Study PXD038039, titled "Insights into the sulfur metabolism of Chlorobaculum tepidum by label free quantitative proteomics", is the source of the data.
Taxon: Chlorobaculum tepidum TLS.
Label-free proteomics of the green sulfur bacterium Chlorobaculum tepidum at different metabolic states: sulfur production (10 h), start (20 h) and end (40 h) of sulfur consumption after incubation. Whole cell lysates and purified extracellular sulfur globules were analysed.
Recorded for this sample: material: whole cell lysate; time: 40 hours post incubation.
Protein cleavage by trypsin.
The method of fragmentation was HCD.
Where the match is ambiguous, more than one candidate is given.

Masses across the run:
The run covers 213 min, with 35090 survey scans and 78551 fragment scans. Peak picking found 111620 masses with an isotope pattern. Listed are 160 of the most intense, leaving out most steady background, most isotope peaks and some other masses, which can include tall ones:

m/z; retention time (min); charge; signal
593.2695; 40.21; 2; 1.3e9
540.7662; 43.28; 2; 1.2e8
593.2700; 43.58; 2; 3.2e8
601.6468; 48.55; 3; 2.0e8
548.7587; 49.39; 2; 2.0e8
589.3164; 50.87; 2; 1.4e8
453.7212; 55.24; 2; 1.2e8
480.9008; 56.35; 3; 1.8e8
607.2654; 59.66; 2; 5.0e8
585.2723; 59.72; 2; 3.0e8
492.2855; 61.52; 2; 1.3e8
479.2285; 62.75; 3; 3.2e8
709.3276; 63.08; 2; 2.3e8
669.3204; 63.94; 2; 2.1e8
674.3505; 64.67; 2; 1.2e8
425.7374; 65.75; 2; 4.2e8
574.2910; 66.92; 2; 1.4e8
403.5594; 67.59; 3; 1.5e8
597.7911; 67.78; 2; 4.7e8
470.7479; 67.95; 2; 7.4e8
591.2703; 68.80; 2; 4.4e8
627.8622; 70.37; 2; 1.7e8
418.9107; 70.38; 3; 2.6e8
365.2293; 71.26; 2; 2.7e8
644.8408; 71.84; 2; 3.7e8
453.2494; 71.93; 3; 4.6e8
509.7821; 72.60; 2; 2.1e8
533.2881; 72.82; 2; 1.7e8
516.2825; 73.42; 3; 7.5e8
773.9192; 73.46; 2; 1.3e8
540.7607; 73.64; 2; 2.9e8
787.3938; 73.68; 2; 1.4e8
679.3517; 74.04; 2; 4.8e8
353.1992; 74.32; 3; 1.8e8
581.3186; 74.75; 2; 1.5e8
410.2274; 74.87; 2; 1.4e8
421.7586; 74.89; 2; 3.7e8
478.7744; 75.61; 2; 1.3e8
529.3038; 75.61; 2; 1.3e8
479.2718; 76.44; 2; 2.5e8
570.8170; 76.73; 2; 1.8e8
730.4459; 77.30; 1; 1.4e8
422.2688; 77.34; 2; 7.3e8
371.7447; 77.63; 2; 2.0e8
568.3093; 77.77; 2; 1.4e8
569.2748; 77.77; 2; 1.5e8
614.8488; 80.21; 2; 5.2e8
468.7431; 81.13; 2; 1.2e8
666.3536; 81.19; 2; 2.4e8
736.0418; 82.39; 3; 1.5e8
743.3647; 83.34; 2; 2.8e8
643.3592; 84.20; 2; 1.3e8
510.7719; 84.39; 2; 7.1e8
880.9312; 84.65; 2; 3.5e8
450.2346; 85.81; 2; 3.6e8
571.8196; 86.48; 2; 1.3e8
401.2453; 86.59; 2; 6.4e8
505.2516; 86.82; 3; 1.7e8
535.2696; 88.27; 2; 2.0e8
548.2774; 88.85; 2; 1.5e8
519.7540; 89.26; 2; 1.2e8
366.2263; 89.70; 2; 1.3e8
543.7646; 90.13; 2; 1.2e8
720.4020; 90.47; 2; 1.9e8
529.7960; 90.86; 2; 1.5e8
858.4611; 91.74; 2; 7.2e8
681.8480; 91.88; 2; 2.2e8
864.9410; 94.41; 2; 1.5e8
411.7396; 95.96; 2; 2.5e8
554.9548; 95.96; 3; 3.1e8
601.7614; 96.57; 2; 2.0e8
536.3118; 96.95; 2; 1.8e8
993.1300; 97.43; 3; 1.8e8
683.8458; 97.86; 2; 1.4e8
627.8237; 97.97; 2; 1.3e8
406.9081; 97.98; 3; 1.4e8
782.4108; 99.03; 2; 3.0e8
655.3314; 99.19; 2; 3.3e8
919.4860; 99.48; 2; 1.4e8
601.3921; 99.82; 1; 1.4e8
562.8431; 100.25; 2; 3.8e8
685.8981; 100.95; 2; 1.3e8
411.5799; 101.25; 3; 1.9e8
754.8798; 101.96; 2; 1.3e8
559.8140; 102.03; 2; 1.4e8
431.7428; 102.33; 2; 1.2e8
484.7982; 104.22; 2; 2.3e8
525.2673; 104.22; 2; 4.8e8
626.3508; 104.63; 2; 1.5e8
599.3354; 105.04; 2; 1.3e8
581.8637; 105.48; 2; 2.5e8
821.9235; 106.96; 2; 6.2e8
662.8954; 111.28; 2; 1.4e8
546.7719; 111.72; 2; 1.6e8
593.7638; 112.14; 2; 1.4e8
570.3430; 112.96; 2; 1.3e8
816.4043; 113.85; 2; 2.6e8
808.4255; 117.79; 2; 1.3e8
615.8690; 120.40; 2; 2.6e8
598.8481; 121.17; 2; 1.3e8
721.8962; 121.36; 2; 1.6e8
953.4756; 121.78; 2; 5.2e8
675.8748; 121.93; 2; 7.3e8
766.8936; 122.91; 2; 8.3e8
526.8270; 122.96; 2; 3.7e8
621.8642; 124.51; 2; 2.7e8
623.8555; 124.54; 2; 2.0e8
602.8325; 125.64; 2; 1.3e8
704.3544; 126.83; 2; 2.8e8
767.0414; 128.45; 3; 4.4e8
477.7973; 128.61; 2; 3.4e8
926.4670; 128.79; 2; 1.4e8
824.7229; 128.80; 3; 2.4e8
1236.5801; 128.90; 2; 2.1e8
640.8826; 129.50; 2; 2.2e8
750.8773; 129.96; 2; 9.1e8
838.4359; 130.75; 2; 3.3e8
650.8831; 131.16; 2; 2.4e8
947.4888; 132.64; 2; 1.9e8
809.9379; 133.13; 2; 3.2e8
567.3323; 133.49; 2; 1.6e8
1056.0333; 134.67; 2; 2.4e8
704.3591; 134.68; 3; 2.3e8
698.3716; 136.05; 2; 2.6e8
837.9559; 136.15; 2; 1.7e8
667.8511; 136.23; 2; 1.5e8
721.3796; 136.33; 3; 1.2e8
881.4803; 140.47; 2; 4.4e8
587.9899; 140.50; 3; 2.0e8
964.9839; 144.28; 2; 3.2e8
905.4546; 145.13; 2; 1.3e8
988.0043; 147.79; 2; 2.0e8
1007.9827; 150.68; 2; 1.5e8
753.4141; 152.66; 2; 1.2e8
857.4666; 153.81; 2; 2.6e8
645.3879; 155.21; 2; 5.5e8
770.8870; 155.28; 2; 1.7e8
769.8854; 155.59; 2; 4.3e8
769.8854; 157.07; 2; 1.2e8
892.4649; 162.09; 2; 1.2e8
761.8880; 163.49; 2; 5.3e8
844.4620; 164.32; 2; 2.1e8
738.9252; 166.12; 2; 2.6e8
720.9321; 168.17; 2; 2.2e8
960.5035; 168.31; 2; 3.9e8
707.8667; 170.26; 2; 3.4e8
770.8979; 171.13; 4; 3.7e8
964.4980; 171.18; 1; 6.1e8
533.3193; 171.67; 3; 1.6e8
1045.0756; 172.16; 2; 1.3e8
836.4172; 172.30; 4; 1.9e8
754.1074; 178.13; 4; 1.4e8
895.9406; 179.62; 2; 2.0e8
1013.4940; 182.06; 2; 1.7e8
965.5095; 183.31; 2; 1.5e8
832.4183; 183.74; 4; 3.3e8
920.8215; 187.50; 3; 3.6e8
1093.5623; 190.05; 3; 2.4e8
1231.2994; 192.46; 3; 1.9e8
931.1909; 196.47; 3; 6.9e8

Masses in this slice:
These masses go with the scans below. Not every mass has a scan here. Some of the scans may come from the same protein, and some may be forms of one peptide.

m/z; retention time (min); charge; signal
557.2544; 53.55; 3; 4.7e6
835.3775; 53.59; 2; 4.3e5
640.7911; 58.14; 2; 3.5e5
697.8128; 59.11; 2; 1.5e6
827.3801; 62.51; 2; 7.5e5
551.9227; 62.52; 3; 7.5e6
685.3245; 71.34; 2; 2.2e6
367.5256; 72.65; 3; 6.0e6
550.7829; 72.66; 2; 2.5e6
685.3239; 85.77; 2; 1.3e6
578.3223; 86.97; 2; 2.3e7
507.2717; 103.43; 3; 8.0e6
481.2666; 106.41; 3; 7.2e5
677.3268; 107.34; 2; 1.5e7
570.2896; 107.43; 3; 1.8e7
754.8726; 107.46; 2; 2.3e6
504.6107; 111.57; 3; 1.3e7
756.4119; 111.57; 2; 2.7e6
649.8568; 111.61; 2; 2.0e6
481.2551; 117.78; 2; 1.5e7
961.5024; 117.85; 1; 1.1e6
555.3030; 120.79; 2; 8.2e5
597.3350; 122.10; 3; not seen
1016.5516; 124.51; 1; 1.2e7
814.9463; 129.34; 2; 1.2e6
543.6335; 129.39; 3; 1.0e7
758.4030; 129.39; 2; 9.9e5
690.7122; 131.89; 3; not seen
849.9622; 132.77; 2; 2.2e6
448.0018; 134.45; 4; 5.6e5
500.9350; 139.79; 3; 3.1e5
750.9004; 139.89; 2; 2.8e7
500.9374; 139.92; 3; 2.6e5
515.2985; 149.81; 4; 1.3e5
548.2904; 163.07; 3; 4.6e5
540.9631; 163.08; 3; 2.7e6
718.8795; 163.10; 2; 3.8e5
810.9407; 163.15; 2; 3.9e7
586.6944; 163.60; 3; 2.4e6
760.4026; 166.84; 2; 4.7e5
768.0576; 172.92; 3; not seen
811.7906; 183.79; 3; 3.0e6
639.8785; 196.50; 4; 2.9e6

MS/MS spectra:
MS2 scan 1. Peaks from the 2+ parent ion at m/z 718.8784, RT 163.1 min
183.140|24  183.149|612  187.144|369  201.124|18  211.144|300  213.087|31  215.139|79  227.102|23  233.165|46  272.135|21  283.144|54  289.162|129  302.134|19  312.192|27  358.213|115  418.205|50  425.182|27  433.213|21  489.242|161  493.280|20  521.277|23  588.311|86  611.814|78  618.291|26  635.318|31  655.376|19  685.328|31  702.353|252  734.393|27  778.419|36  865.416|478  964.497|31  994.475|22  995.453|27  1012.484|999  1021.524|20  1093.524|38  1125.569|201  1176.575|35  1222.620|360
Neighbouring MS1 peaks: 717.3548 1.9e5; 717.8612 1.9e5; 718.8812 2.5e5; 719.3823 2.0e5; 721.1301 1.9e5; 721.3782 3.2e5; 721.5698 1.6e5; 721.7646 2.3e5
Annotated peaks:
| m/z | ion |
|---|---|
| 183.149 | int LP-CO |
| 187.144 | a2 |
| 211.144 | int LP |
| 215.139 | b2 |
| 272.135 | y3-NH3 |
| 289.162 | y3 |
| 312.192 | b3 |
| 358.213 | int PIF |
| 418.205 | y4 |
| 425.182 | int FYN |
| 433.213 | y8++ |
| 489.242 | y5 |
| 521.277 | int PIFY |
| 588.311 | y6 |
| 611.814 | y11++ |
| 635.318 | int PIFYN |
| 685.328 | y7-NH3 |
| 702.353 | y7 |
| 734.393 | int PIFYNV |
| 865.416 | y8 |
| 994.475 | y9-H2O |
| 995.453 | y9-NH3 |
| 1012.484 | y9 |
| 1125.569 | y10 |
| 1222.620 | y11 |
Sequence: TLPIFYNVAEGGR, 99%
From: Glutamate synthase [NADPH] large chain (gltB, Q8KFC6)

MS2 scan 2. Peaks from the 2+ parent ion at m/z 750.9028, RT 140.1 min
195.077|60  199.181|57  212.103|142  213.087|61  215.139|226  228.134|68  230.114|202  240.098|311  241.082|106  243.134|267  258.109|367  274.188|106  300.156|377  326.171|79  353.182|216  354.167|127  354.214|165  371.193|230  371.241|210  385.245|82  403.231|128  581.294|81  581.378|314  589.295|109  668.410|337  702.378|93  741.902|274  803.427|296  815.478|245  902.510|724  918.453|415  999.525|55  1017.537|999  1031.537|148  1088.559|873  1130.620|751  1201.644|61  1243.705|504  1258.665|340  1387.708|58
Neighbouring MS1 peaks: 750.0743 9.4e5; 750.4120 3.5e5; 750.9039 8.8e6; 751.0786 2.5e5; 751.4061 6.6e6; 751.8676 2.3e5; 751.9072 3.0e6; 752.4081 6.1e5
Annotated peaks:
| m/z | ion |
|---|---|
| 215.139 | a2 |
| 228.134 | int GIG |
| 243.134 | b2 |
| 274.188 | y2 |
| 300.156 | b3 |
| 403.231 | y3 |
| 589.295 | y5 |
| 702.378 | y6 |
| 803.427 | y7 |
| 918.453 | y8 |
| 1031.537 | y9 |
| 1088.559 | y10 |
| 1201.644 | y11 |
| 1258.665 | y12 |
| 1387.708 | y13 |
Sequence: IEGIGLDTLADEVR, 90%
From: Glutamate synthase [NADPH] large chain (gltB, Q8KFC6)
Probably co-isolated: QEIIDSFSPLPVR/2 at m/z 750.91, with b2 258.109, b3 371.193, y3 371.241, y5 581.378, y6 668.410, y7 815.478, y8 902.510, y9 1017.537, y10 1130.620, y11 1243.705

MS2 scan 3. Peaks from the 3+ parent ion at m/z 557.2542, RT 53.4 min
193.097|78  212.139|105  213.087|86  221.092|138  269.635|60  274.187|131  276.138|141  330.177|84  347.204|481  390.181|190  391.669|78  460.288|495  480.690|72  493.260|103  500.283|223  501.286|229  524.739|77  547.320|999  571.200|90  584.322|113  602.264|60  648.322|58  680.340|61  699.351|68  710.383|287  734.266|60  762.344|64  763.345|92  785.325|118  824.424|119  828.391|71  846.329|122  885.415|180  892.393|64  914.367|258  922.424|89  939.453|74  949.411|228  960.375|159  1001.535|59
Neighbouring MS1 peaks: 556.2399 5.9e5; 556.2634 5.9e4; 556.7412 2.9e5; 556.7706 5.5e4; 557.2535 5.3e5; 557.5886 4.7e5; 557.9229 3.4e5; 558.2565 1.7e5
Annotated peaks:
| m/z | ion |
|---|---|
| 212.139 | b2-CH4SO |
| 213.087 | int PD |
| 276.138 | b2 |
| 330.177 | y3-NH3 |
| 347.204 | y3 |
| 390.181 | b3 |
| 460.288 | y4 |
| 480.690 | b8++ |
| 547.320 | y5 |
| 571.200 | int PDEDN |
| 602.264 | b5 |
| 710.383 | y6 |
| 734.266 | int PDEDNY |
| 824.424 | y7 |
| 846.329 | b7 |
| 922.424 | y8-NH3 |
| 939.453 | y8 |
| 960.375 | b8 |
Sequence: M(ox)KNPDEDNYSITAR, 99%
From: Glutamate synthase [NADPH] large chain (gltB, Q8KFC6)

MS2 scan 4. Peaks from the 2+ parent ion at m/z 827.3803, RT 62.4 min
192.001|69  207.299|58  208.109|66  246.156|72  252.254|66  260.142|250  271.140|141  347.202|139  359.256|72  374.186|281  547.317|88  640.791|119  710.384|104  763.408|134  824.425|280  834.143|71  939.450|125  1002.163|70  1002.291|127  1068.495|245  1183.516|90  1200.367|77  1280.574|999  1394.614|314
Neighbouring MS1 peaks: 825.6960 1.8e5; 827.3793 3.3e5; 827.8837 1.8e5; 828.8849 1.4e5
Against scan 3, the neutral mass is about 15.99 Da lighter. The peaks in common include scan 3's y3, y5, y6, y7 and y8. Shifted by that mass: that scan's b2 to 260.142, b3 to 374.186.
Annotated peaks:
| m/z | ion |
|---|---|
| 246.156 | y2 |
| 260.142 | b2 |
| 347.202 | y3 |
| 374.186 | b3 |
| 547.317 | y5 |
| 640.791 | y11++ |
| 710.384 | y6 |
| 824.425 | y7 |
| 939.450 | y8 |
| 1068.495 | y9 |
| 1183.516 | y10 |
| 1280.574 | y11 |
| 1394.614 | y12 |
Sequence: MKNPDEDNYSITAR, 99%
From: Glutamate synthase [NADPH] large chain (gltB, Q8KFC6)

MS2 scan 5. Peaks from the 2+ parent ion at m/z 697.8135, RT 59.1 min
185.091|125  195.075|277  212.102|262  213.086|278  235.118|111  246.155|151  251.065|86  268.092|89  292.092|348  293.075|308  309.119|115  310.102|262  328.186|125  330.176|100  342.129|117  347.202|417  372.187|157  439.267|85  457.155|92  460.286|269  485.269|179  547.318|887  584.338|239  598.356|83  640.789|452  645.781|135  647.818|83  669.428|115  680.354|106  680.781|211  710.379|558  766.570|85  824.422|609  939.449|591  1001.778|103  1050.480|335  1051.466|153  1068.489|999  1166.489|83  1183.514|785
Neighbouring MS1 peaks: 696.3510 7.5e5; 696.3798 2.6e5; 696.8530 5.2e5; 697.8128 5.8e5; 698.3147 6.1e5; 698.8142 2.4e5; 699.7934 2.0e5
Relative to scan 4, the neutral mass is about 259.13 Da lighter. The peaks in common include that scan's y3, y5, y6, y7, y8, y9, y10 and y11++.
Annotated peaks:
| m/z | ion |
|---|---|
| 185.091 | int PD-CO |
| 195.075 | b2-NH3 |
| 212.102 | b2 |
| 213.086 | int PD |
| 246.155 | y2 |
| 309.119 | b3-H2O |
| 310.102 | b3-NH3 |
| 330.176 | y3-NH3 |
| 342.129 | int PDE |
| 347.202 | y3 |
| 457.155 | int PDED |
| 460.286 | y4 |
| 547.318 | y5 |
| 640.789 | y11++ |
| 710.379 | y6 |
| 824.422 | y7 |
| 939.449 | y8 |
| 1050.480 | y9-H2O |
| 1051.466 | y9-NH3 |
| 1068.489 | y9 |
| 1166.489 | y10-NH3 |
| 1183.514 | y10 |
Sequence: NPDEDNYSITAR, 99%
From: Glutamate synthase [NADPH] large chain (gltB, Q8KFC6)

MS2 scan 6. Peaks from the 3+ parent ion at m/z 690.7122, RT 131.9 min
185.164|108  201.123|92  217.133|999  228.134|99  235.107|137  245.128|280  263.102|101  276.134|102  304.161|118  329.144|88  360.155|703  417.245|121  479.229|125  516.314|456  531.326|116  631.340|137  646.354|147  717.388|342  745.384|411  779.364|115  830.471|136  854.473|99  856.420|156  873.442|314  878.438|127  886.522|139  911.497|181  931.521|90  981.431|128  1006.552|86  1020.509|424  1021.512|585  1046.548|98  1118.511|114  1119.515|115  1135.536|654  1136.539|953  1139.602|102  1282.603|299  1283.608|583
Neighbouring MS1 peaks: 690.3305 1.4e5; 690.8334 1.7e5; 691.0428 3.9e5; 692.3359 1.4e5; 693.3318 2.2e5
Annotated peaks:
| m/z | ion |
|---|---|
| 531.326 | y4 |
| 646.354 | y5 |
| 717.388 | y6 |
| 830.471 | y7 |
| 854.473 | b8 |
| 911.497 | b9 |
| 931.521 | y8 |
| 1046.548 | y9 |
| 1139.602 | b11 |
Sequence: TPSRIEGIGLDTLADEVRK, 90%
From: Glutamate synthase [NADPH] large chain (gltB, Q8KFC6)

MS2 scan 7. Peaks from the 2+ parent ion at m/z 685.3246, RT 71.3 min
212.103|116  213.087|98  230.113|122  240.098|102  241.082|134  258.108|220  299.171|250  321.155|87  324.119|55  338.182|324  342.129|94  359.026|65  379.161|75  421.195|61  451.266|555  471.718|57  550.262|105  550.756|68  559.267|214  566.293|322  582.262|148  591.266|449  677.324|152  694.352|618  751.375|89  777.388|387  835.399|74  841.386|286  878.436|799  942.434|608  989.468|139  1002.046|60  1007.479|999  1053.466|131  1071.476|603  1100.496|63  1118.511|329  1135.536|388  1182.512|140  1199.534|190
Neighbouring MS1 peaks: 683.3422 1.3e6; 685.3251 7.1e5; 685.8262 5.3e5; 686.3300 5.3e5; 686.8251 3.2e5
Annotated peaks:
| m/z | ion |
|---|---|
| 230.113 | int QE-CO |
| 240.098 | int QE-H2O |
| 258.108 | int QE |
| 299.171 | b3 |
| 321.155 | y2-NH3 |
| 338.182 | y2 |
| 421.195 | y6++ |
| 451.266 | y3 |
| 471.718 | y7++ |
| 566.293 | y4 |
| 591.266 | y9-H2O++ |
| 677.324 | y5-NH3 |
| 694.352 | y5 |
| 777.388 | y6-CH4SO |
| 841.386 | y6 |
| 878.436 | y7-CH4SO |
| 942.434 | y7 |
| 1007.479 | y8-CH4SO |
| 1053.466 | y8-H2O |
| 1071.476 | y8 |
| 1135.536 | y9-CH4SO |
| 1182.512 | y9-NH3 |
| 1199.534 | y9 |
Sequence: GIQETM(ox)QDLYR, 99%
From: Glutamate synthase [NADPH] large chain (gltB, Q8KFC6)

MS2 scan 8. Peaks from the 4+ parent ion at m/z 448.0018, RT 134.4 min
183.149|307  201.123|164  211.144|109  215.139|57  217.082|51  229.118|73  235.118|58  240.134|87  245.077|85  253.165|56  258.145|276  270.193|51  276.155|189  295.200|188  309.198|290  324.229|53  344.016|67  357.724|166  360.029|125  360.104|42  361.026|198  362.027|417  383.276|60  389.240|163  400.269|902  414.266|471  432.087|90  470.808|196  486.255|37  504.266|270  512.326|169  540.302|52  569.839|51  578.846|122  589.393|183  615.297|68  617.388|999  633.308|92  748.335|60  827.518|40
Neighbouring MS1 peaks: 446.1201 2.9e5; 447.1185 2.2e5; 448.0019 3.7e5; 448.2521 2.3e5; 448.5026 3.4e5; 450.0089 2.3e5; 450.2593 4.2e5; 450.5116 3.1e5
Annotated peaks:
| m/z | ion |
|---|---|
| 183.149 | int IP-CO |
| 201.123 | int DL-CO |
| 211.144 | int IP |
| 215.139 | int LT |
| 217.082 | int TD |
| 229.118 | int DL |
| 235.118 | int PH |
| 245.077 | int DE |
| 253.165 | b2-NH3 |
| 258.145 | y2-H2O |
| 270.193 | b2 |
| 276.155 | y2 |
| 309.198 | b5++ |
| 324.229 | int PIL |
| 357.724 | b6++ |
| 360.104 | int DED |
| 383.276 | b3 |
| 389.240 | y3 |
| 414.266 | b7++ |
| 470.808 | b8++ |
| 486.255 | y4-H2O |
| 504.266 | y4 |
| 512.326 | b9-H2O++ |
| 540.302 | int PILTD |
| 569.839 | b10-H2O++ |
| 578.846 | b10++ |
| 589.393 | a5 |
| 615.297 | y5-H2O |
| 617.388 | b5 |
| 633.308 | y5 |
| 748.335 | y6 |
| 827.518 | b7 |
Sequence: IRIPHPILTDEDLEK, 99%
From: Glutamate synthase [NADPH] large chain (gltB, Q8KFC6)

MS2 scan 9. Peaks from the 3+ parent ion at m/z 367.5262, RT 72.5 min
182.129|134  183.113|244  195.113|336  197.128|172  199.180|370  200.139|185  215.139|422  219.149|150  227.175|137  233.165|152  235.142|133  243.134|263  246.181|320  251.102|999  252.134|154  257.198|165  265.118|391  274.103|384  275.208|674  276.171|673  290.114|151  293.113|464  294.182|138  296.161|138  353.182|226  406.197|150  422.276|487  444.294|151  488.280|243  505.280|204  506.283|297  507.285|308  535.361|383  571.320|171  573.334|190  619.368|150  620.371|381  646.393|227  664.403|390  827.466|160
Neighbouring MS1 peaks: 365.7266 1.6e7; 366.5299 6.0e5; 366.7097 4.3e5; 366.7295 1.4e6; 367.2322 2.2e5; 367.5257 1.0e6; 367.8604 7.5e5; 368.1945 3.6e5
Annotated peaks:
| m/z | ion |
|---|---|
| 257.198 | y2-H2O |
| 274.103 | b3 |
| 275.208 | y2 |
| 406.197 | int YEL |
| 422.276 | y3 |
| 535.361 | y4 |
| 646.393 | y5-H2O |
| 664.403 | y5 |
| 827.466 | y6 |
Sequence: TGDYELFKK, 99%
From: Glutamate synthase [NADPH] large chain (gltB, Q8KFC6)

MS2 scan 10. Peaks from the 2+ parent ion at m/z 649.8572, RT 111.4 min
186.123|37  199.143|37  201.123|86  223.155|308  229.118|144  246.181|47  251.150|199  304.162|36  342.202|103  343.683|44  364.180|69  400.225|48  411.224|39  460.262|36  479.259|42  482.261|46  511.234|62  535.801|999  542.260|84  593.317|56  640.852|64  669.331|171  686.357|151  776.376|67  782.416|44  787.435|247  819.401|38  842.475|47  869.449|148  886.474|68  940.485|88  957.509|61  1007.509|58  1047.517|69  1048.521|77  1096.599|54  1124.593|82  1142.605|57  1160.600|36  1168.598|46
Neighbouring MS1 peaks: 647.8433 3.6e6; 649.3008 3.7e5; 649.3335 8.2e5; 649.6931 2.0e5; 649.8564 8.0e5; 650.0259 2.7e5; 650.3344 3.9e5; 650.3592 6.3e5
Annotated peaks:
| m/z | ion |
|---|---|
| 201.123 | a2 |
| 229.118 | b2 |
| 304.162 | y2 |
| 342.202 | b3 |
| 343.683 | y5++ |
| 400.225 | y6++ |
| 460.262 | y3 |
| 479.259 | y8++ |
| 482.261 | b5-H2O |
| 535.801 | y9++ |
| 593.317 | y10++ |
| 640.852 | precursor-H2O++ |
| 669.331 | y5-NH3 |
| 686.357 | y5 |
| 782.416 | y6-NH3 |
| 869.449 | y7-NH3 |
| 886.474 | y7 |
| 940.485 | y8-NH3 |
| 957.509 | y8 |
| 1096.599 | a10 |
| 1124.593 | b10 |
| 1168.598 | y10-NH3 |
Sequence: IDLASLPERER, 99%
From: Glutamate synthase [NADPH] large chain (gltB, Q8KFC6)

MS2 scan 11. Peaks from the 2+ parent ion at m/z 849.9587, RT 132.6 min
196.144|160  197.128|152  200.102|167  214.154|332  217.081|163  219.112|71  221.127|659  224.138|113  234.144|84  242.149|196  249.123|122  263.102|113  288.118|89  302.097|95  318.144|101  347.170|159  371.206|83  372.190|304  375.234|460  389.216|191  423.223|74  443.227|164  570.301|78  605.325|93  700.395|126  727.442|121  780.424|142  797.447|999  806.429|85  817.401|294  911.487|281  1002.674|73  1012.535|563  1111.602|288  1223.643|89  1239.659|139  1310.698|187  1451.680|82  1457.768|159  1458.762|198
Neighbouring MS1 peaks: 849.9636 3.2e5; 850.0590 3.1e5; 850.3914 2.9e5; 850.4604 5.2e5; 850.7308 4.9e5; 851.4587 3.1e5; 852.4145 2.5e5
Annotated peaks:
| m/z | ion |
|---|---|
| 200.102 | int AQ |
| 214.154 | a2 |
| 219.112 | int FA |
| 224.138 | b2-H2O |
| 242.149 | b2 |
| 347.170 | int FAQ |
| 371.206 | b3-H2O |
| 372.190 | b3-NH3 |
| 375.234 | y3 |
| 389.216 | b3 |
| 423.223 | int PPID |
| 443.227 | b4-NH3 |
| 570.301 | b5-H2O |
| 700.395 | y6 |
| 780.424 | y7-NH3 |
| 797.447 | y7 |
| 911.487 | y8 |
| 1012.535 | y9 |
| 1111.602 | y10 |
| 1239.659 | y11 |
| 1310.698 | y12 |
| 1457.768 | y13 |
| 1458.762 | y13 iso1 |
Sequence: QLFAQVTNPPIDSIR, 99%
From: Glutamate synthase [NADPH] large chain (gltB, Q8KFC6)

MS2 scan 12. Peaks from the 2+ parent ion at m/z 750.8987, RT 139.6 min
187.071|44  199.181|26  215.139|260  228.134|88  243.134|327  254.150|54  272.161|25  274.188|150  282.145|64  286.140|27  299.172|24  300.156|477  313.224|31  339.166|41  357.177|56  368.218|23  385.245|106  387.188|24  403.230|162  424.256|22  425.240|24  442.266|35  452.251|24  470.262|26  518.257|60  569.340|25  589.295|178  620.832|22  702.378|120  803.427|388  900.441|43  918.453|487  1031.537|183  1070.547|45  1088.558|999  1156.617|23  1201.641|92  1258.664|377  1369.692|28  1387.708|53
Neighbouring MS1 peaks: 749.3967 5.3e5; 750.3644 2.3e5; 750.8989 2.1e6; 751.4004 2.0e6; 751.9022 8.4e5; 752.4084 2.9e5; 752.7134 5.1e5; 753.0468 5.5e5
The same precursor as scan 2. Recurring here: that scan's y6, y7, y8, y9, y10, y11, y12 and y13.
Annotated peaks:
| m/z | ion |
|---|---|
| 187.071 | int EG |
| 215.139 | a2 |
| 228.134 | int GIG |
| 243.134 | b2 |
| 272.161 | a3 |
| 274.188 | y2 |
| 282.145 | b3-H2O |
| 286.140 | int GLD |
| 300.156 | b3 |
| 357.177 | int EGIG |
| 387.188 | int GLDT |
| 403.230 | y3 |
| 442.266 | a5 |
| 452.251 | b5-H2O |
| 470.262 | b5 |
| 518.257 | y4 |
| 589.295 | y5 |
| 620.832 | y12-H2O++ |
| 702.378 | y6 |
| 803.427 | y7 |
| 900.441 | y8-H2O |
| 918.453 | y8 |
| 1031.537 | y9 |
| 1070.547 | y10-H2O |
| 1088.558 | y10 |
| 1201.641 | y11 |
| 1258.664 | y12 |
| 1369.692 | y13-H2O |
| 1387.708 | y13 |
Sequence: IEGIGLDTLADEVR, 99%
From: Glutamate synthase [NADPH] large chain (gltB, Q8KFC6)

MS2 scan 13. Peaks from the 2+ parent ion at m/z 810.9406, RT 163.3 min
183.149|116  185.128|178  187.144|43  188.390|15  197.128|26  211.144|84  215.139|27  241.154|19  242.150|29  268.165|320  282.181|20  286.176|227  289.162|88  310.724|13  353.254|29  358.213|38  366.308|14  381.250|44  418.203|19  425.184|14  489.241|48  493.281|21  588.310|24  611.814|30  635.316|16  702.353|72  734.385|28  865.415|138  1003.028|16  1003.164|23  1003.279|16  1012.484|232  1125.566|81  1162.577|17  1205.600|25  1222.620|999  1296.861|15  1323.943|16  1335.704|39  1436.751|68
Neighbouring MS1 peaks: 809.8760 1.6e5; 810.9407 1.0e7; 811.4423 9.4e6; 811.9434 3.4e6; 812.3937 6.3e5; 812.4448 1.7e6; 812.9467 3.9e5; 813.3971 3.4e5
Compared with scan 1, this peptide measures about 184.12 Da heavier. The peaks in common include scan 1's y5, y6, y7, y8, y9, y10, y11 and y11++.
Annotated peaks:
| m/z | ion |
|---|---|
| 183.149 | int LP-CO |
| 185.128 | b2 |
| 187.144 | int IT-CO |
| 197.128 | int IT-H2O |
| 211.144 | int LP |
| 215.139 | int IT |
| 268.165 | b3-H2O |
| 286.176 | b3 |
| 289.162 | y3 |
| 358.213 | int PIF |
| 381.250 | b4-H2O |
| 418.203 | y4 |
| 425.184 | int FYN |
| 489.241 | y5 |
| 588.310 | y6 |
| 611.814 | y11++ |
| 635.316 | int PIFYN |
| 702.353 | y7 |
| 734.385 | int PIFYNV |
| 865.415 | y8 |
| 1012.484 | y9 |
| 1125.566 | y10 |
| 1205.600 | y11-NH3 |
| 1222.620 | y11 |
| 1335.704 | y12 |
| 1436.751 | y13 |
Sequence: AITLPIFYNVAEGGR, 99%
From: Glutamate synthase [NADPH] large chain (gltB, Q8KFC6)

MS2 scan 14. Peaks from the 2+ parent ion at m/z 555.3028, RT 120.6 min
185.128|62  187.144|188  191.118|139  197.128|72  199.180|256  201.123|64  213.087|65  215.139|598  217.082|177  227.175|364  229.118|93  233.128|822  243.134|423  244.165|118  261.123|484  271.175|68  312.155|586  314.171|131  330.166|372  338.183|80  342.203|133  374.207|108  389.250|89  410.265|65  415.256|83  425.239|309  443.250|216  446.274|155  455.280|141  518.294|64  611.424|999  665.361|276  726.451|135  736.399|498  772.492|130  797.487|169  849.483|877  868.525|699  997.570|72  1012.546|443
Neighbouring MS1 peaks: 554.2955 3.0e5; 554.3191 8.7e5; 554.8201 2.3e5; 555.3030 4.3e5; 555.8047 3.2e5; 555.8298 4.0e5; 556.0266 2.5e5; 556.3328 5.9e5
Annotated peaks:
| m/z | ion |
|---|---|
| 233.128 | a2 |
| 261.123 | b2 |
| 271.175 | y2-NH3 |
| 374.207 | b3 |
| 389.250 | y3 |
| 518.294 | y4 |
| 665.361 | y5 |
| 736.399 | y6 |
| 849.483 | y7 |
| 1012.546 | y8 |
Sequence: PYLAFETIR, 99%
From: Glutamate synthase [NADPH] large chain (gltB, Q8KFC6)

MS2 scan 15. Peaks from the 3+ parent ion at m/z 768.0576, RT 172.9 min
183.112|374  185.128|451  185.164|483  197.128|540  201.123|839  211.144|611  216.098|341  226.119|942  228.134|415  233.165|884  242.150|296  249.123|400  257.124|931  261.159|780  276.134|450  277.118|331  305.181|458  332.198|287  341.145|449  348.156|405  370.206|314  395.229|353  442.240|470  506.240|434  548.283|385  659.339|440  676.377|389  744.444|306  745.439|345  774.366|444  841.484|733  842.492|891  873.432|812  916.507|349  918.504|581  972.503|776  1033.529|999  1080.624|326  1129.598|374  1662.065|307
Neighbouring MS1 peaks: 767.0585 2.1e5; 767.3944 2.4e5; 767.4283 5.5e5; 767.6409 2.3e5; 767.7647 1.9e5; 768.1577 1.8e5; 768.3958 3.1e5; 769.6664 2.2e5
Annotated peaks:
| m/z | ion |
|---|---|
| 257.124 | b3 |
| 370.206 | b4 |
| 395.229 | y3 |
| 659.339 | y5 |
| 774.366 | y6 |
| 972.503 | y8 |
Sequence: GAQIFEAVGLNTEVVDTYFTK, 90%
From: Glutamate synthase [NADPH] large chain (gltB, Q8KFC6)

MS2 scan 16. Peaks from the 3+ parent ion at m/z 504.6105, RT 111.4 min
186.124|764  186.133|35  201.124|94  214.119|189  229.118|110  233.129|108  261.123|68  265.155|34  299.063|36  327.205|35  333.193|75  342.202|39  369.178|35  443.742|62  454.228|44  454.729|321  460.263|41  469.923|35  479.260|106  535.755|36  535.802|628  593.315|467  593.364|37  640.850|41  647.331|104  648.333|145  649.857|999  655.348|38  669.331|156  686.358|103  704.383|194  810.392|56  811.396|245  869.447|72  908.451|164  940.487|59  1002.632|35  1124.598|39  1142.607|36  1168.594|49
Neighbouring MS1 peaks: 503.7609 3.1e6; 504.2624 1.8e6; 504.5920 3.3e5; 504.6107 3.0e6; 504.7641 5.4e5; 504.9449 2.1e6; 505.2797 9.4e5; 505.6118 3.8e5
Relative to scan 10, the neutral mass is about 213.11 Da heavier. The two peak together, so the shorter may have broken off the longer in the ion source. The peaks in common include that scan's y3, y5, y8++, y9++ and y10++.
Annotated peaks:
| m/z | ion |
|---|---|
| 186.124 | a2 |
| 201.124 | int SL |
| 214.119 | b2 |
| 229.118 | int ID |
| 327.205 | b3 |
| 342.202 | int IDL |
| 443.742 | y7++ |
| 460.263 | y3 |
| 479.260 | y8++ |
| 535.802 | y9++ |
| 593.315 | y10++ |
| 640.850 | y11-H2O++ |
| 649.857 | y11++ |
| 669.331 | y5-NH3 |
| 686.358 | y5 |
| 869.447 | y7-NH3 |
| 940.487 | y8-NH3 |
| 1168.594 | y10-NH3 |
Sequence: NVIDLASLPERER, 99%
From: Glutamate synthase [NADPH] large chain (gltB, Q8KFC6)

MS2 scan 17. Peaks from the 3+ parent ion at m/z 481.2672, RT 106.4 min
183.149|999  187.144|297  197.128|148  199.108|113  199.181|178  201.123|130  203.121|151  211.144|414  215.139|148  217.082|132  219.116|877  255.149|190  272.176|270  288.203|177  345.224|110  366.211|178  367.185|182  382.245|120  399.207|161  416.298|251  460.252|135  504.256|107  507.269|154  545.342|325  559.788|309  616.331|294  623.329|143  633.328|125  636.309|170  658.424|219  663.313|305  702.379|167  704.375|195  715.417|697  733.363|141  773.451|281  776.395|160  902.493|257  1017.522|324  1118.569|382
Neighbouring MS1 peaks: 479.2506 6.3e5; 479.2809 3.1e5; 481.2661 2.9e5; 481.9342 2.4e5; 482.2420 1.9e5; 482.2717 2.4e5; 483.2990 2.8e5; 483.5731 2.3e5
Annotated peaks:
| m/z | ion |
|---|---|
| 183.149 | a2 |
| 187.144 | int LT-CO |
| 197.128 | int LT-H2O |
| 211.144 | b2 |
| 215.139 | int LT |
| 217.082 | int TD |
| 288.203 | y2 |
| 416.298 | y3 |
| 545.342 | y4 |
| 559.788 | y9++ |
| 616.331 | y10++ |
| 658.424 | y5 |
| 773.451 | y6 |
| 902.493 | y7 |
| 1017.522 | y8 |
| 1118.569 | y9 |
Sequence: PILTDEDLEKIR, 99%
From: Glutamate synthase [NADPH] large chain (gltB, Q8KFC6)

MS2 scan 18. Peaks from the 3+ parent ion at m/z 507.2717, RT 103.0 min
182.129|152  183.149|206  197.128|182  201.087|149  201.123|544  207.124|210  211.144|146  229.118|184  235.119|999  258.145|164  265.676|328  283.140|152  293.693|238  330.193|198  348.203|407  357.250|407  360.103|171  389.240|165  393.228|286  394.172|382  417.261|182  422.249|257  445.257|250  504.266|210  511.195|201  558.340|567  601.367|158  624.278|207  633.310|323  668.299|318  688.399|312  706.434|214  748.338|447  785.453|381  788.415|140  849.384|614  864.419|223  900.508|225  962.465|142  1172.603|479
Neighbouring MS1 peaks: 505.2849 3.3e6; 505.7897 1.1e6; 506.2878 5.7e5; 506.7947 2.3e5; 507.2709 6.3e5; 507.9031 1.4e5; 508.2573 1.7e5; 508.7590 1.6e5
Against scan 8, the neutral mass is about 269.18 Da lighter. The peaks in common include scan 8's y3, y4, y5 and y6. Moved by the same mass: that scan's b5 to 348.203 (b3 here), b7 to 558.340 (b5 here).
Annotated peaks:
| m/z | ion |
|---|---|
| 183.149 | a2 |
| 211.144 | b2 |
| 258.145 | y2-H2O |
| 330.193 | b3-H2O |
| 348.203 | b3 |
| 360.103 | int DED |
| 389.240 | y3 |
| 417.261 | a4 |
| 445.257 | b4 |
| 504.266 | y4 |
| 558.340 | b5 |
| 633.310 | y5 |
| 748.338 | y6 |
| 849.384 | y7 |
| 962.465 | y8 |
| 1172.603 | y10 |
Sequence: IPHPILTDEDLEK, 99%
From: Glutamate synthase [NADPH] large chain (gltB, Q8KFC6)

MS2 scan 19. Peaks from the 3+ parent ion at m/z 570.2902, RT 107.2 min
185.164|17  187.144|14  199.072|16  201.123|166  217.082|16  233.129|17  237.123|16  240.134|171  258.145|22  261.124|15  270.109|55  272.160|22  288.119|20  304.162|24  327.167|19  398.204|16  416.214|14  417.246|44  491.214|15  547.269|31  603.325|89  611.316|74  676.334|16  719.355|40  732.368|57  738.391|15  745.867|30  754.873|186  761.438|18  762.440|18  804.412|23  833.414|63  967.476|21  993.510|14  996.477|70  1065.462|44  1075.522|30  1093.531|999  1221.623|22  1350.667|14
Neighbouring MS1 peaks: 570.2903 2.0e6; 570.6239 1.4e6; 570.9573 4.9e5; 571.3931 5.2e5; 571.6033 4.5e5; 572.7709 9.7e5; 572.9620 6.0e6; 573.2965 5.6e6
Annotated peaks:
| m/z | ion |
|---|---|
| 199.072 | int SE-H2O |
| 201.123 | b2 |
| 217.082 | int SE |
| 233.129 | int PY-CO |
| 240.134 | int EK-H2O |
| 258.145 | int EK |
| 261.124 | int PY |
| 270.109 | int ASE-H2O |
| 272.160 | b3 |
| 288.119 | int ASE |
| 304.162 | y2 |
| 416.214 | int ASEK |
| 417.246 | y3 |
| 491.214 | int PYTE |
| 547.269 | y8++ |
| 603.325 | y4 |
| 611.316 | y9++ |
| 719.355 | y11++ |
| 732.368 | y5 |
| 745.867 | y12-H2O++ |
| 754.873 | y12++ |
| 833.414 | y6 |
| 996.477 | y7 |
| 1075.522 | y8-H2O |
| 1093.531 | y8 |
| 1221.623 | y9 |
| 1350.667 | y10 |
Sequence: SIASEKPYTEWIER, 99%
From: Glutamate synthase [NADPH] large chain (gltB, Q8KFC6)

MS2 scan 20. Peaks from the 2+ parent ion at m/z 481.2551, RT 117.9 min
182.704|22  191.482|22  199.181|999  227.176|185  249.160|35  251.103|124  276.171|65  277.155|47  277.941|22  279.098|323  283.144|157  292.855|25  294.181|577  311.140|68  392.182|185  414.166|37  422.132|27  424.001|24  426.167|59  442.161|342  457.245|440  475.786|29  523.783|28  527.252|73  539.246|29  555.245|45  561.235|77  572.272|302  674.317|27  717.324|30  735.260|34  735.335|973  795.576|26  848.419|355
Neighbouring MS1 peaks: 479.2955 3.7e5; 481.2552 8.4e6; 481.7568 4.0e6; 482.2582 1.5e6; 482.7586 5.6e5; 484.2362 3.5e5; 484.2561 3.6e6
Annotated peaks:
| m/z | ion |
|---|---|
| 199.181 | a2 |
| 227.176 | b2 |
| 251.103 | int YD-CO |
| 276.171 | y2-H2O |
| 277.155 | y2-NH3 |
| 279.098 | int YD |
| 283.144 | int YF-CO |
| 294.181 | y2 |
| 311.140 | int YF |
| 392.182 | int LYD |
| 426.167 | int DYF |
| 442.161 | int YDY |
| 457.245 | y3 |
| 555.245 | y4-NH3 |
| 572.272 | y4 |
| 717.324 | y5-H2O |
| 735.335 | y5 |
| 848.419 | y6 |
Sequence: LLYDYFK, 99%
From: Glutamate synthase [NADPH] large chain (gltB, Q8KFC6)

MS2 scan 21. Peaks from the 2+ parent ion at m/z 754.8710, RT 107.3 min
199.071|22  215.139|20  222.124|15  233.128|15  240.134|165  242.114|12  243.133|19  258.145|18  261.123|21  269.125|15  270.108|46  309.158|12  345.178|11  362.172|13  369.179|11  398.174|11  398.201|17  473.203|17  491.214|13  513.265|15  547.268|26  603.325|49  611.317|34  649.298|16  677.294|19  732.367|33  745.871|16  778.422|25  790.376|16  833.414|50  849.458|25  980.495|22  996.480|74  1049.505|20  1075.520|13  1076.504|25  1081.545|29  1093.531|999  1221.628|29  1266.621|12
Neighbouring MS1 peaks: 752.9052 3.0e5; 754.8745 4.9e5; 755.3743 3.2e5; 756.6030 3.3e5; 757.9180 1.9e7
Compared with scan 19, the neutral mass is about 200.12 Da lighter. The two peak together, so the shorter may have broken off the longer in the ion source. The peaks in common include that scan's y4, y5, y6, y7, y8, y8++, y9 and y9++.
Annotated peaks:
| m/z | ion |
|---|---|
| 215.139 | int IE-CO |
| 233.128 | int PY-CO |
| 240.134 | int EK-H2O |
| 243.133 | int IE |
| 258.145 | int EK |
| 261.123 | int PY |
| 270.108 | b3-H2O |
| 345.178 | int SEK |
| 362.172 | int PYT |
| 398.201 | b4-H2O |
| 491.214 | int PYTE |
| 513.265 | b5 |
| 547.268 | y8++ |
| 603.325 | y4 |
| 611.317 | y9++ |
| 677.294 | int PYTEW |
| 732.367 | y5 |
| 745.871 | precursor-H2O++ |
| 790.376 | int PYTEWI |
| 833.414 | y6 |
| 996.480 | y7 |
| 1075.520 | y8-H2O |
| 1076.504 | y8-NH3 |
| 1093.531 | y8 |
| 1221.628 | y9 |
Sequence: ASEKPYTEWIER, 99%
From: Glutamate synthase [NADPH] large chain (gltB, Q8KFC6)

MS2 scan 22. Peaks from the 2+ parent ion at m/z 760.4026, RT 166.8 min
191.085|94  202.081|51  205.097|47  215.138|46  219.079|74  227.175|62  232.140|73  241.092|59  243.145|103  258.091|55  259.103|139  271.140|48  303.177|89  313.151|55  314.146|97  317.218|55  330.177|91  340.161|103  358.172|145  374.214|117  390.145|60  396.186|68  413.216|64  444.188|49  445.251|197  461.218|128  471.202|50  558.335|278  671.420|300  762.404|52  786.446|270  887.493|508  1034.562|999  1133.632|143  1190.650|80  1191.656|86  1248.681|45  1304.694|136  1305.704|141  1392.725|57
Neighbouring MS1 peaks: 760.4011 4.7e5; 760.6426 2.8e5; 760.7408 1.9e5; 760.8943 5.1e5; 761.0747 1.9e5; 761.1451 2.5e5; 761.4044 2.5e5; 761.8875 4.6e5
Annotated peaks:
| m/z | ion |
|---|---|
| 445.251 | b4 |
| 558.335 | b5 |
| 671.420 | b6 |
| 887.493 | b8 |
Sequence: IPHPILTDEDLEK, 90%
From: Glutamate synthase [NADPH] large chain (gltB, Q8KFC6)

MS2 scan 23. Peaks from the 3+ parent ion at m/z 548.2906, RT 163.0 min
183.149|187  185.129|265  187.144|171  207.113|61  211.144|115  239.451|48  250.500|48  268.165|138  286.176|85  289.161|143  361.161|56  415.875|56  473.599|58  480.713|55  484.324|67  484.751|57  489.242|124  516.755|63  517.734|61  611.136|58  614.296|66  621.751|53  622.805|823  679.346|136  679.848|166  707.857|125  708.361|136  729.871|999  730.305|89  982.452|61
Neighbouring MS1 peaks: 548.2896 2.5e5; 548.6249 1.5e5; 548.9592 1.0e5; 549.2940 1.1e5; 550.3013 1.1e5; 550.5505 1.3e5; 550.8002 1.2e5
Annotated peaks:
| m/z | ion |
|---|---|
| 183.149 | int LP-CO |
| 185.129 | b2 |
| 211.144 | int LP |
| 268.165 | b3-H2O |
| 286.176 | b3 |
| 289.161 | y3 |
| 517.734 | y9++ |
| 614.296 | y11-NH3++ |
| 622.805 | y11++ |
| 679.346 | y12++ |
| 679.848 | y12++ iso1 |
| 729.871 | y13++ |
Sequence: AITLPIFYNVAEGGR plus a sodium ion in place of a proton (+21.982 Da), site not determined, 40%
From: Glutamate synthase [NADPH] large chain (gltB, Q8KFC6), if the peptide is right

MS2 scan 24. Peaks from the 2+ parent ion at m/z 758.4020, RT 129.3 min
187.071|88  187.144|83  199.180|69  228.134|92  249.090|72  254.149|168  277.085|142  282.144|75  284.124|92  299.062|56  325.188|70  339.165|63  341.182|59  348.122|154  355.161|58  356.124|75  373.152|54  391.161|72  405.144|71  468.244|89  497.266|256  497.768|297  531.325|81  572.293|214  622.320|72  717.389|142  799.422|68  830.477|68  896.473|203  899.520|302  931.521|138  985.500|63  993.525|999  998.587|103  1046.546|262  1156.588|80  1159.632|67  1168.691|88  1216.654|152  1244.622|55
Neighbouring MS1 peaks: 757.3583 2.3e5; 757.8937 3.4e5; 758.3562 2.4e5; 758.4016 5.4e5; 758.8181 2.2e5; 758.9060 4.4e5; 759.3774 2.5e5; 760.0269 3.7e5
Relative to scan 6, this peptide measures about 554.33 Da lighter. Shared peaks include scan 6's y4, y6, y7, y8 and y9.
Annotated peaks:
| m/z | ion |
|---|---|
| 187.071 | b2 |
| 228.134 | int GIG |
| 282.144 | b3-H2O |
| 339.165 | b4-H2O |
| 531.325 | y4 |
| 717.389 | y6 |
| 799.422 | b8 |
| 830.477 | y7 |
| 931.521 | y8 |
| 1046.546 | y9 |
| 1159.632 | y10 |
| 1216.654 | y11 |
Sequence: EGIGLDTLADEVRK, 99%
From: Glutamate synthase [NADPH] large chain (gltB, Q8KFC6)

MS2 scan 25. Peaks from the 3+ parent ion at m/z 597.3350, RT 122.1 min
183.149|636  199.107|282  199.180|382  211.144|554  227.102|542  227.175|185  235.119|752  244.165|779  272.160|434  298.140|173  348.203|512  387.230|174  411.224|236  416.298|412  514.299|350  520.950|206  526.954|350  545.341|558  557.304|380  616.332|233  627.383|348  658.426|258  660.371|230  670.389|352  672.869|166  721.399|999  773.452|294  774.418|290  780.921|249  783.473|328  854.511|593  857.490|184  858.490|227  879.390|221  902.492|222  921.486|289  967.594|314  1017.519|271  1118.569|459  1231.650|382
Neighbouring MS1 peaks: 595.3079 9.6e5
Annotated peaks:
| m/z | ion |
|---|---|
| 183.149 | a2 |
| 199.180 | int IL-CO |
| 211.144 | b2 |
| 227.175 | int IL |
| 235.119 | int PH |
| 348.203 | b3 |
| 387.230 | y6++ |
| 416.298 | y3 |
| 526.954 | y13+++ |
| 545.341 | y4 |
| 616.332 | y10++ |
| 658.426 | y5 |
| 672.869 | y11++ |
| 721.399 | y12++ |
| 773.452 | y6 |
| 780.921 | y13-H2O++ |
| 902.492 | y7 |
| 1017.519 | y8 |
| 1118.569 | y9 |
| 1231.650 | y10 |
Sequence: IPHPILTDEDLEKIR via the M+1 peak, 99%
From: Glutamate synthase [NADPH] large chain (gltB, Q8KFC6)

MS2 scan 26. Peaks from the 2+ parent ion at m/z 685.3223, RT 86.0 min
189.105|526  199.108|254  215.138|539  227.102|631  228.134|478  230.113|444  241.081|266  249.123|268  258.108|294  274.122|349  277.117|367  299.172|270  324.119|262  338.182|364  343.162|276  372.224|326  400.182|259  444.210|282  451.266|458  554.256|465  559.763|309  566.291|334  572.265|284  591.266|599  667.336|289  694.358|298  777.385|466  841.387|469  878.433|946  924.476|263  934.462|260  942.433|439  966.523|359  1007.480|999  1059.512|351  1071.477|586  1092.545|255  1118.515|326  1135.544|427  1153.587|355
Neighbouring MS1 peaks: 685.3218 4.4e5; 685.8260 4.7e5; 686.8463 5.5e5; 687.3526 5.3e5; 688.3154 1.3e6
Same precursor as scan 7, but 15 min later. Recurring here: that scan's b3, y2, y3, y4, y5, y6, y7 and y8.
Annotated peaks:
| m/z | ion |
|---|---|
| 299.172 | b3 |
| 338.182 | y2 |
| 451.266 | y3 |
| 566.291 | y4 |
| 591.266 | y9-H2O++ |
| 694.358 | y5 |
| 777.385 | y6-CH4SO |
| 841.387 | y6 |
| 878.433 | y7-CH4SO |
| 942.433 | y7 |
| 1007.480 | y8-CH4SO |
| 1071.477 | y8 |
| 1135.544 | y9-CH4SO |
Sequence: GIQETM(ox)QDLYR, 99%
From: Glutamate synthase [NADPH] large chain (gltB, Q8KFC6)

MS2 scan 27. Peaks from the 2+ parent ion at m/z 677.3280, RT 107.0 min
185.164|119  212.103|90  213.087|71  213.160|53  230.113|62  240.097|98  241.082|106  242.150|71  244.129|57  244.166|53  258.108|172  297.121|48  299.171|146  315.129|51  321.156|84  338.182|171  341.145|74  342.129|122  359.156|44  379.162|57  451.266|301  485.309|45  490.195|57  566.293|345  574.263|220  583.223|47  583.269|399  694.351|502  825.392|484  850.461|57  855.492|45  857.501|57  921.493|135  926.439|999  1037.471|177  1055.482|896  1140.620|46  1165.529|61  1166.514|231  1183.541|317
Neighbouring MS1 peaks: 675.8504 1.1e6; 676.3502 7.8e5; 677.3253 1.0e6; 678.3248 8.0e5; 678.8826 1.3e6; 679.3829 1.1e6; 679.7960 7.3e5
Compared with scan 26, the neutral mass is about 15.99 Da lighter. Shared peaks include that scan's b3, y2, y3, y4 and y5. Shifted by that mass: scan 26's y6 to 825.392, y7 to 926.439, y8 to 1055.482.
Annotated peaks:
| m/z | ion |
|---|---|
| 230.113 | int QE-CO |
| 240.097 | int QE-H2O |
| 242.150 | int IQ |
| 258.108 | int QE |
| 299.171 | b3 |
| 321.156 | y2-NH3 |
| 338.182 | y2 |
| 341.145 | int QET-H2O |
| 359.156 | int QET |
| 451.266 | y3 |
| 490.195 | int QETM |
| 566.293 | y4 |
| 583.269 | y9-H2O++ |
| 694.351 | y5 |
| 825.392 | y6 |
| 926.439 | y7 |
| 1037.471 | y8-H2O |
| 1055.482 | y8 |
| 1165.529 | y9-H2O |
| 1166.514 | y9-NH3 |
| 1183.541 | y9 |
Sequence: GIQETMQDLYR, 99%
From: Glutamate synthase [NADPH] large chain (gltB, Q8KFC6)

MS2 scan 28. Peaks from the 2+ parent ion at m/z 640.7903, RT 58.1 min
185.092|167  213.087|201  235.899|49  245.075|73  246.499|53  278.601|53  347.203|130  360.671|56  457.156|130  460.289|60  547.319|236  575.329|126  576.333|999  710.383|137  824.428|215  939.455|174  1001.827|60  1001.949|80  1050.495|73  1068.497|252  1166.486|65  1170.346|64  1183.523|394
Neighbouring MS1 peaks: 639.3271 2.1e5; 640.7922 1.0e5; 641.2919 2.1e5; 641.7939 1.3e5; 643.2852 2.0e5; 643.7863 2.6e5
Relative to scan 5, this peptide measures about 114.05 Da lighter. The peaks in common include scan 5's y3, y4, y5, y6, y7, y8, y9 and y10.
Annotated peaks:
| m/z | ion |
|---|---|
| 185.092 | a2 |
| 213.087 | b2 |
| 245.075 | int DE |
| 347.203 | y3 |
| 457.156 | b4 |
| 460.289 | y4 |
| 547.319 | y5 |
| 710.383 | y6 |
| 824.428 | y7 |
| 939.455 | y8 |
| 1050.495 | y9-H2O |
| 1068.497 | y9 |
| 1166.486 | y10-NH3 |
| 1183.523 | y10 |
Sequence: PDEDNYSITAR, 99%
From: Glutamate synthase [NADPH] large chain (gltB, Q8KFC6)

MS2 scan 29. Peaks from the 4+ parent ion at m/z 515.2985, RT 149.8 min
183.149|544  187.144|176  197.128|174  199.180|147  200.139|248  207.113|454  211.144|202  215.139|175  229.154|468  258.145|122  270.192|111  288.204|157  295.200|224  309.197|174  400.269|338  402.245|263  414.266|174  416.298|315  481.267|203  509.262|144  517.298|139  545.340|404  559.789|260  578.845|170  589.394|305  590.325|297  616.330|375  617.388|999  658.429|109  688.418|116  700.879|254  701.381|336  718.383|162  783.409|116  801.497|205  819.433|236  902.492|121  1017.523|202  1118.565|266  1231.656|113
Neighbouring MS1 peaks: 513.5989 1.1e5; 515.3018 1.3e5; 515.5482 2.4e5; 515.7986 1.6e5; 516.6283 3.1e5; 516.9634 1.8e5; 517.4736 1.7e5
Compared with scan 8, this peptide measures about 269.19 Da heavier. Recurring here: scan 8's b2, b5, b5++, b7++ and b10++. Shifted by that mass: that scan's y2 to 545.340 (y4 here), y3 to 658.429 (y5 here), y5 to 902.492 (y7 here), y6 to 1017.523 (y8 here).
Annotated peaks:
| m/z | ion |
|---|---|
| 183.149 | int IP-CO |
| 187.144 | int LT-CO |
| 197.128 | int LT-H2O |
| 200.139 | y3-NH3++ |
| 211.144 | int IP |
| 215.139 | int LT |
| 258.145 | int EK |
| 270.192 | b2 |
| 288.204 | y2 |
| 309.197 | b5++ |
| 414.266 | b7++ |
| 416.298 | y3 |
| 481.267 | y12+++ |
| 509.262 | y8++ |
| 545.340 | y4 |
| 559.789 | y9++ |
| 578.845 | b10++ |
| 589.394 | a5 |
| 616.330 | y10++ |
| 617.388 | b5 |
| 658.429 | y5 |
| 700.879 | b12++ |
| 701.381 | b12++ iso1 |
| 902.492 | y7 |
| 1017.523 | y8 |
| 1118.565 | y9 |
| 1231.656 | y10 |
Sequence: IRIPHPILTDEDLEKIR, 99%
From: Glutamate synthase [NADPH] large chain (gltB, Q8KFC6)

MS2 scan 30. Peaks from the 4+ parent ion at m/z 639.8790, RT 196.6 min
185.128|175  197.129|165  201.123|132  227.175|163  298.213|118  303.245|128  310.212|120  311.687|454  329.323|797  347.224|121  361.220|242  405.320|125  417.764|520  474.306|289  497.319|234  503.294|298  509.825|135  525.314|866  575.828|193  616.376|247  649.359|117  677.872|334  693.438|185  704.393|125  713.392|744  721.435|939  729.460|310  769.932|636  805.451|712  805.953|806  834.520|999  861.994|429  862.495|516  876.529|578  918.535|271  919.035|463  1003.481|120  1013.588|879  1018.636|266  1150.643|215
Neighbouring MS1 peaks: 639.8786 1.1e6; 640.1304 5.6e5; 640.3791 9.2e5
Annotated peaks:
| m/z | ion |
|---|---|
| 185.128 | int LA |
| 197.129 | int PV |
| 201.123 | int IS |
| 227.175 | int LL |
| 298.213 | int LLA |
| 310.212 | int IPV |
| 311.687 | b6++ |
| 361.220 | b7++ |
| 417.764 | b8++ |
| 474.306 | b9++ |
| 497.319 | a5 |
| 503.294 | y5 |
| 509.825 | b10++ |
| 525.314 | b5 |
| 575.828 | y10++ |
| 616.376 | y6 |
| 649.359 | y11++ |
| 677.872 | y12++ |
| 693.438 | a7 |
| 713.392 | y13++ |
| 721.435 | b7 |
| 729.460 | y7 |
| 769.932 | y14++ |
| 805.451 | y15++ |
| 805.953 | y15++ iso1 |
| 834.520 | b8 |
| 861.994 | y16++ |
| 862.495 | y16++ iso1 |
| 876.529 | y8 |
| 918.535 | y17++ |
| 919.035 | y17++ iso1 |
| 1013.588 | y9 |
| 1018.636 | b10 |
| 1150.643 | y10 |
Sequence: SRAPIPVLLALAGFHHFLISAGLR, 99%
From: Glutamate synthase [NADPH] large chain (gltB, Q8KFC6)

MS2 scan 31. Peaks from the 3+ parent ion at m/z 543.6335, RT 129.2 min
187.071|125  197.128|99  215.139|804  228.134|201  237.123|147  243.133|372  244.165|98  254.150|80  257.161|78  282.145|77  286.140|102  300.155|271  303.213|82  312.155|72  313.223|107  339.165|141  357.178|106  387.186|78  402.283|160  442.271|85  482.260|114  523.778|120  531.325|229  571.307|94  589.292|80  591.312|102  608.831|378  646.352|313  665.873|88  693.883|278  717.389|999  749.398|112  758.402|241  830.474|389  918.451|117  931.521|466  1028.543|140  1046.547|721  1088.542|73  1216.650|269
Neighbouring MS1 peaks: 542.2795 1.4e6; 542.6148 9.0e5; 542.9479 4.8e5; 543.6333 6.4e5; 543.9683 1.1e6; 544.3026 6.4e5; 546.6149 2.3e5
Relative to scan 24, this peptide measures about 113.09 Da heavier. The two peak together, so the shorter may have broken off the longer in the ion source. Shared peaks include that scan's y4, y6, y7, y8, y9 and y11. Shifted by that mass: scan 24's b2 to 300.155 (b3 here).
Annotated peaks:
| m/z | ion |
|---|---|
| 187.071 | int EG |
| 215.139 | a2 |
| 228.134 | int GIG |
| 243.133 | b2 |
| 257.161 | y4-H2O++ |
| 282.145 | b3-H2O |
| 286.140 | int GLD |
| 300.155 | b3 |
| 303.213 | y2 |
| 357.178 | int EGIG |
| 387.186 | int GLDT |
| 402.283 | y3 |
| 523.778 | y9++ |
| 531.325 | y4 |
| 608.831 | y11++ |
| 646.352 | y5 |
| 693.883 | y13++ |
| 717.389 | y6 |
| 749.398 | y14-H2O++ |
| 758.402 | y14++ |
| 830.474 | y7 |
| 931.521 | y8 |
| 1028.543 | y9-H2O |
| 1046.547 | y9 |
| 1216.650 | y11 |
Sequence: IEGIGLDTLADEVRK, 99%
From: Glutamate synthase [NADPH] large chain (gltB, Q8KFC6)

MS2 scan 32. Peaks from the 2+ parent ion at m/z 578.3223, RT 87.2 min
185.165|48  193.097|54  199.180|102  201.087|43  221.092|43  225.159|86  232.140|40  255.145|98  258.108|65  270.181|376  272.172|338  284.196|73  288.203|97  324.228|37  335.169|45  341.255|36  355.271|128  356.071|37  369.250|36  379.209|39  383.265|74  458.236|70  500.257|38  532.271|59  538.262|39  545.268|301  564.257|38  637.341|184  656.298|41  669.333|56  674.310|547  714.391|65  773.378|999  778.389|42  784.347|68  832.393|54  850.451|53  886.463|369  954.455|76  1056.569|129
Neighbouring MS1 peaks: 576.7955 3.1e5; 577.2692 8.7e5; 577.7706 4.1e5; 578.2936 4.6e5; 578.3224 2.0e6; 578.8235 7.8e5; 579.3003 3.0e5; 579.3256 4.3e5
Annotated peaks:
| m/z | ion |
|---|---|
| 255.145 | y2-NH3 |
| 270.181 | b3 |
| 272.172 | y2 |
| 284.196 | int GLI |
| 355.271 | a4 |
| 383.265 | b4 |
| 458.236 | y4 |
| 545.268 | y5 |
| 656.298 | y6-H2O |
| 674.310 | y6 |
| 773.378 | y7 |
| 886.463 | y8 |
| 1056.569 | y10 |
Sequence: VGLIVESGEPR, 99%
From: Glutamate synthase [NADPH] large chain (gltB, Q8KFC6)

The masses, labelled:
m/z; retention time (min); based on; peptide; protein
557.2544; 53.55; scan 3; M(ox)KNPDEDNYSITAR; gltB
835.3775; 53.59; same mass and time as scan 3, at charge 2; M(ox)KNPDEDNYSITAR; gltB
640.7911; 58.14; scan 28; PDEDNYSITAR; gltB
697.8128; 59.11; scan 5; NPDEDNYSITAR; gltB
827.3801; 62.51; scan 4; MKNPDEDNYSITAR; gltB
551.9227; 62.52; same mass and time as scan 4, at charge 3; MKNPDEDNYSITAR; gltB
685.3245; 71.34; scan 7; GIQETM(ox)QDLYR; gltB
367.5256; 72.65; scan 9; TGDYELFKK; gltB
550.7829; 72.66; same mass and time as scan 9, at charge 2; TGDYELFKK; gltB
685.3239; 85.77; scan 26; GIQETM(ox)QDLYR; gltB
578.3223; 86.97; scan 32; VGLIVESGEPR; gltB
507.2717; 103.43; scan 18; IPHPILTDEDLEK; gltB
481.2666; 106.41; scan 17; PILTDEDLEKIR; gltB
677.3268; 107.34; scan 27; GIQETMQDLYR; gltB
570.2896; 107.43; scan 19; SIASEKPYTEWIER; gltB
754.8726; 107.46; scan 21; ASEKPYTEWIER; gltB
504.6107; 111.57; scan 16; NVIDLASLPERER; gltB
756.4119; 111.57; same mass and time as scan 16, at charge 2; NVIDLASLPERER; gltB
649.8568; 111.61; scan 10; IDLASLPERER; gltB
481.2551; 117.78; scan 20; LLYDYFK; gltB
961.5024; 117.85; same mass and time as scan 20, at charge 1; LLYDYFK; gltB
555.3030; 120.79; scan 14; PYLAFETIR; gltB
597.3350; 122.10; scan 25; IPHPILTDEDLEKIR via the M+1 peak; gltB
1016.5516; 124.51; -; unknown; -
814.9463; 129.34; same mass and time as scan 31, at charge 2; IEGIGLDTLADEVRK; gltB
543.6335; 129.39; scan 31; IEGIGLDTLADEVRK; gltB
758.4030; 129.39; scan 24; EGIGLDTLADEVRK; gltB
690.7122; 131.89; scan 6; TPSRIEGIGLDTLADEVRK; gltB
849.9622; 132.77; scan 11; QLFAQVTNPPIDSIR; gltB
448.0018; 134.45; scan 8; IRIPHPILTDEDLEK; gltB
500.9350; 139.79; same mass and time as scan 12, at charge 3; IEGIGLDTLADEVR; gltB
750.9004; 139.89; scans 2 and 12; IEGIGLDTLADEVR; gltB
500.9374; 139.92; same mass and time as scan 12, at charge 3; IEGIGLDTLADEVR; gltB
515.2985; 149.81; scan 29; IRIPHPILTDEDLEKIR; gltB
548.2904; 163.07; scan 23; AITLPIFYNVAEGGR with a sodium ion in place of a proton (+21.982 Da) (unlocalised) (only a guess); gltB, if the peptide is right
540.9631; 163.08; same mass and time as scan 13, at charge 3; AITLPIFYNVAEGGR; gltB
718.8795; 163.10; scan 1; TLPIFYNVAEGGR; gltB
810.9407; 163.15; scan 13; AITLPIFYNVAEGGR; gltB
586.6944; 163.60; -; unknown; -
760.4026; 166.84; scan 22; IPHPILTDEDLEK; gltB
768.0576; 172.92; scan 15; GAQIFEAVGLNTEVVDTYFTK; gltB
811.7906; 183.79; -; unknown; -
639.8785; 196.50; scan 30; SRAPIPVLLALAGFHHFLISAGLR; gltB

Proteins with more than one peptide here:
- Scans 1, 2, 3, 4, 5, 6, 7, 8, 9, 10, 11, 12, 13, 14, 15, 16, 17, 18, 19, 20, 21, 22, 24, 25, 26, 27, 28, 29, 30, 31 and 32: 26 peptides of Glutamate synthase [NADPH] large chain (gltB, Q8KFC6). These scans cover residues 436-476, 520-541, 569-585, 594-619, 644-667, 670-680, 698-706, 750-789 and 837-845 of its 1538 residues. Scan 23 may belong here too.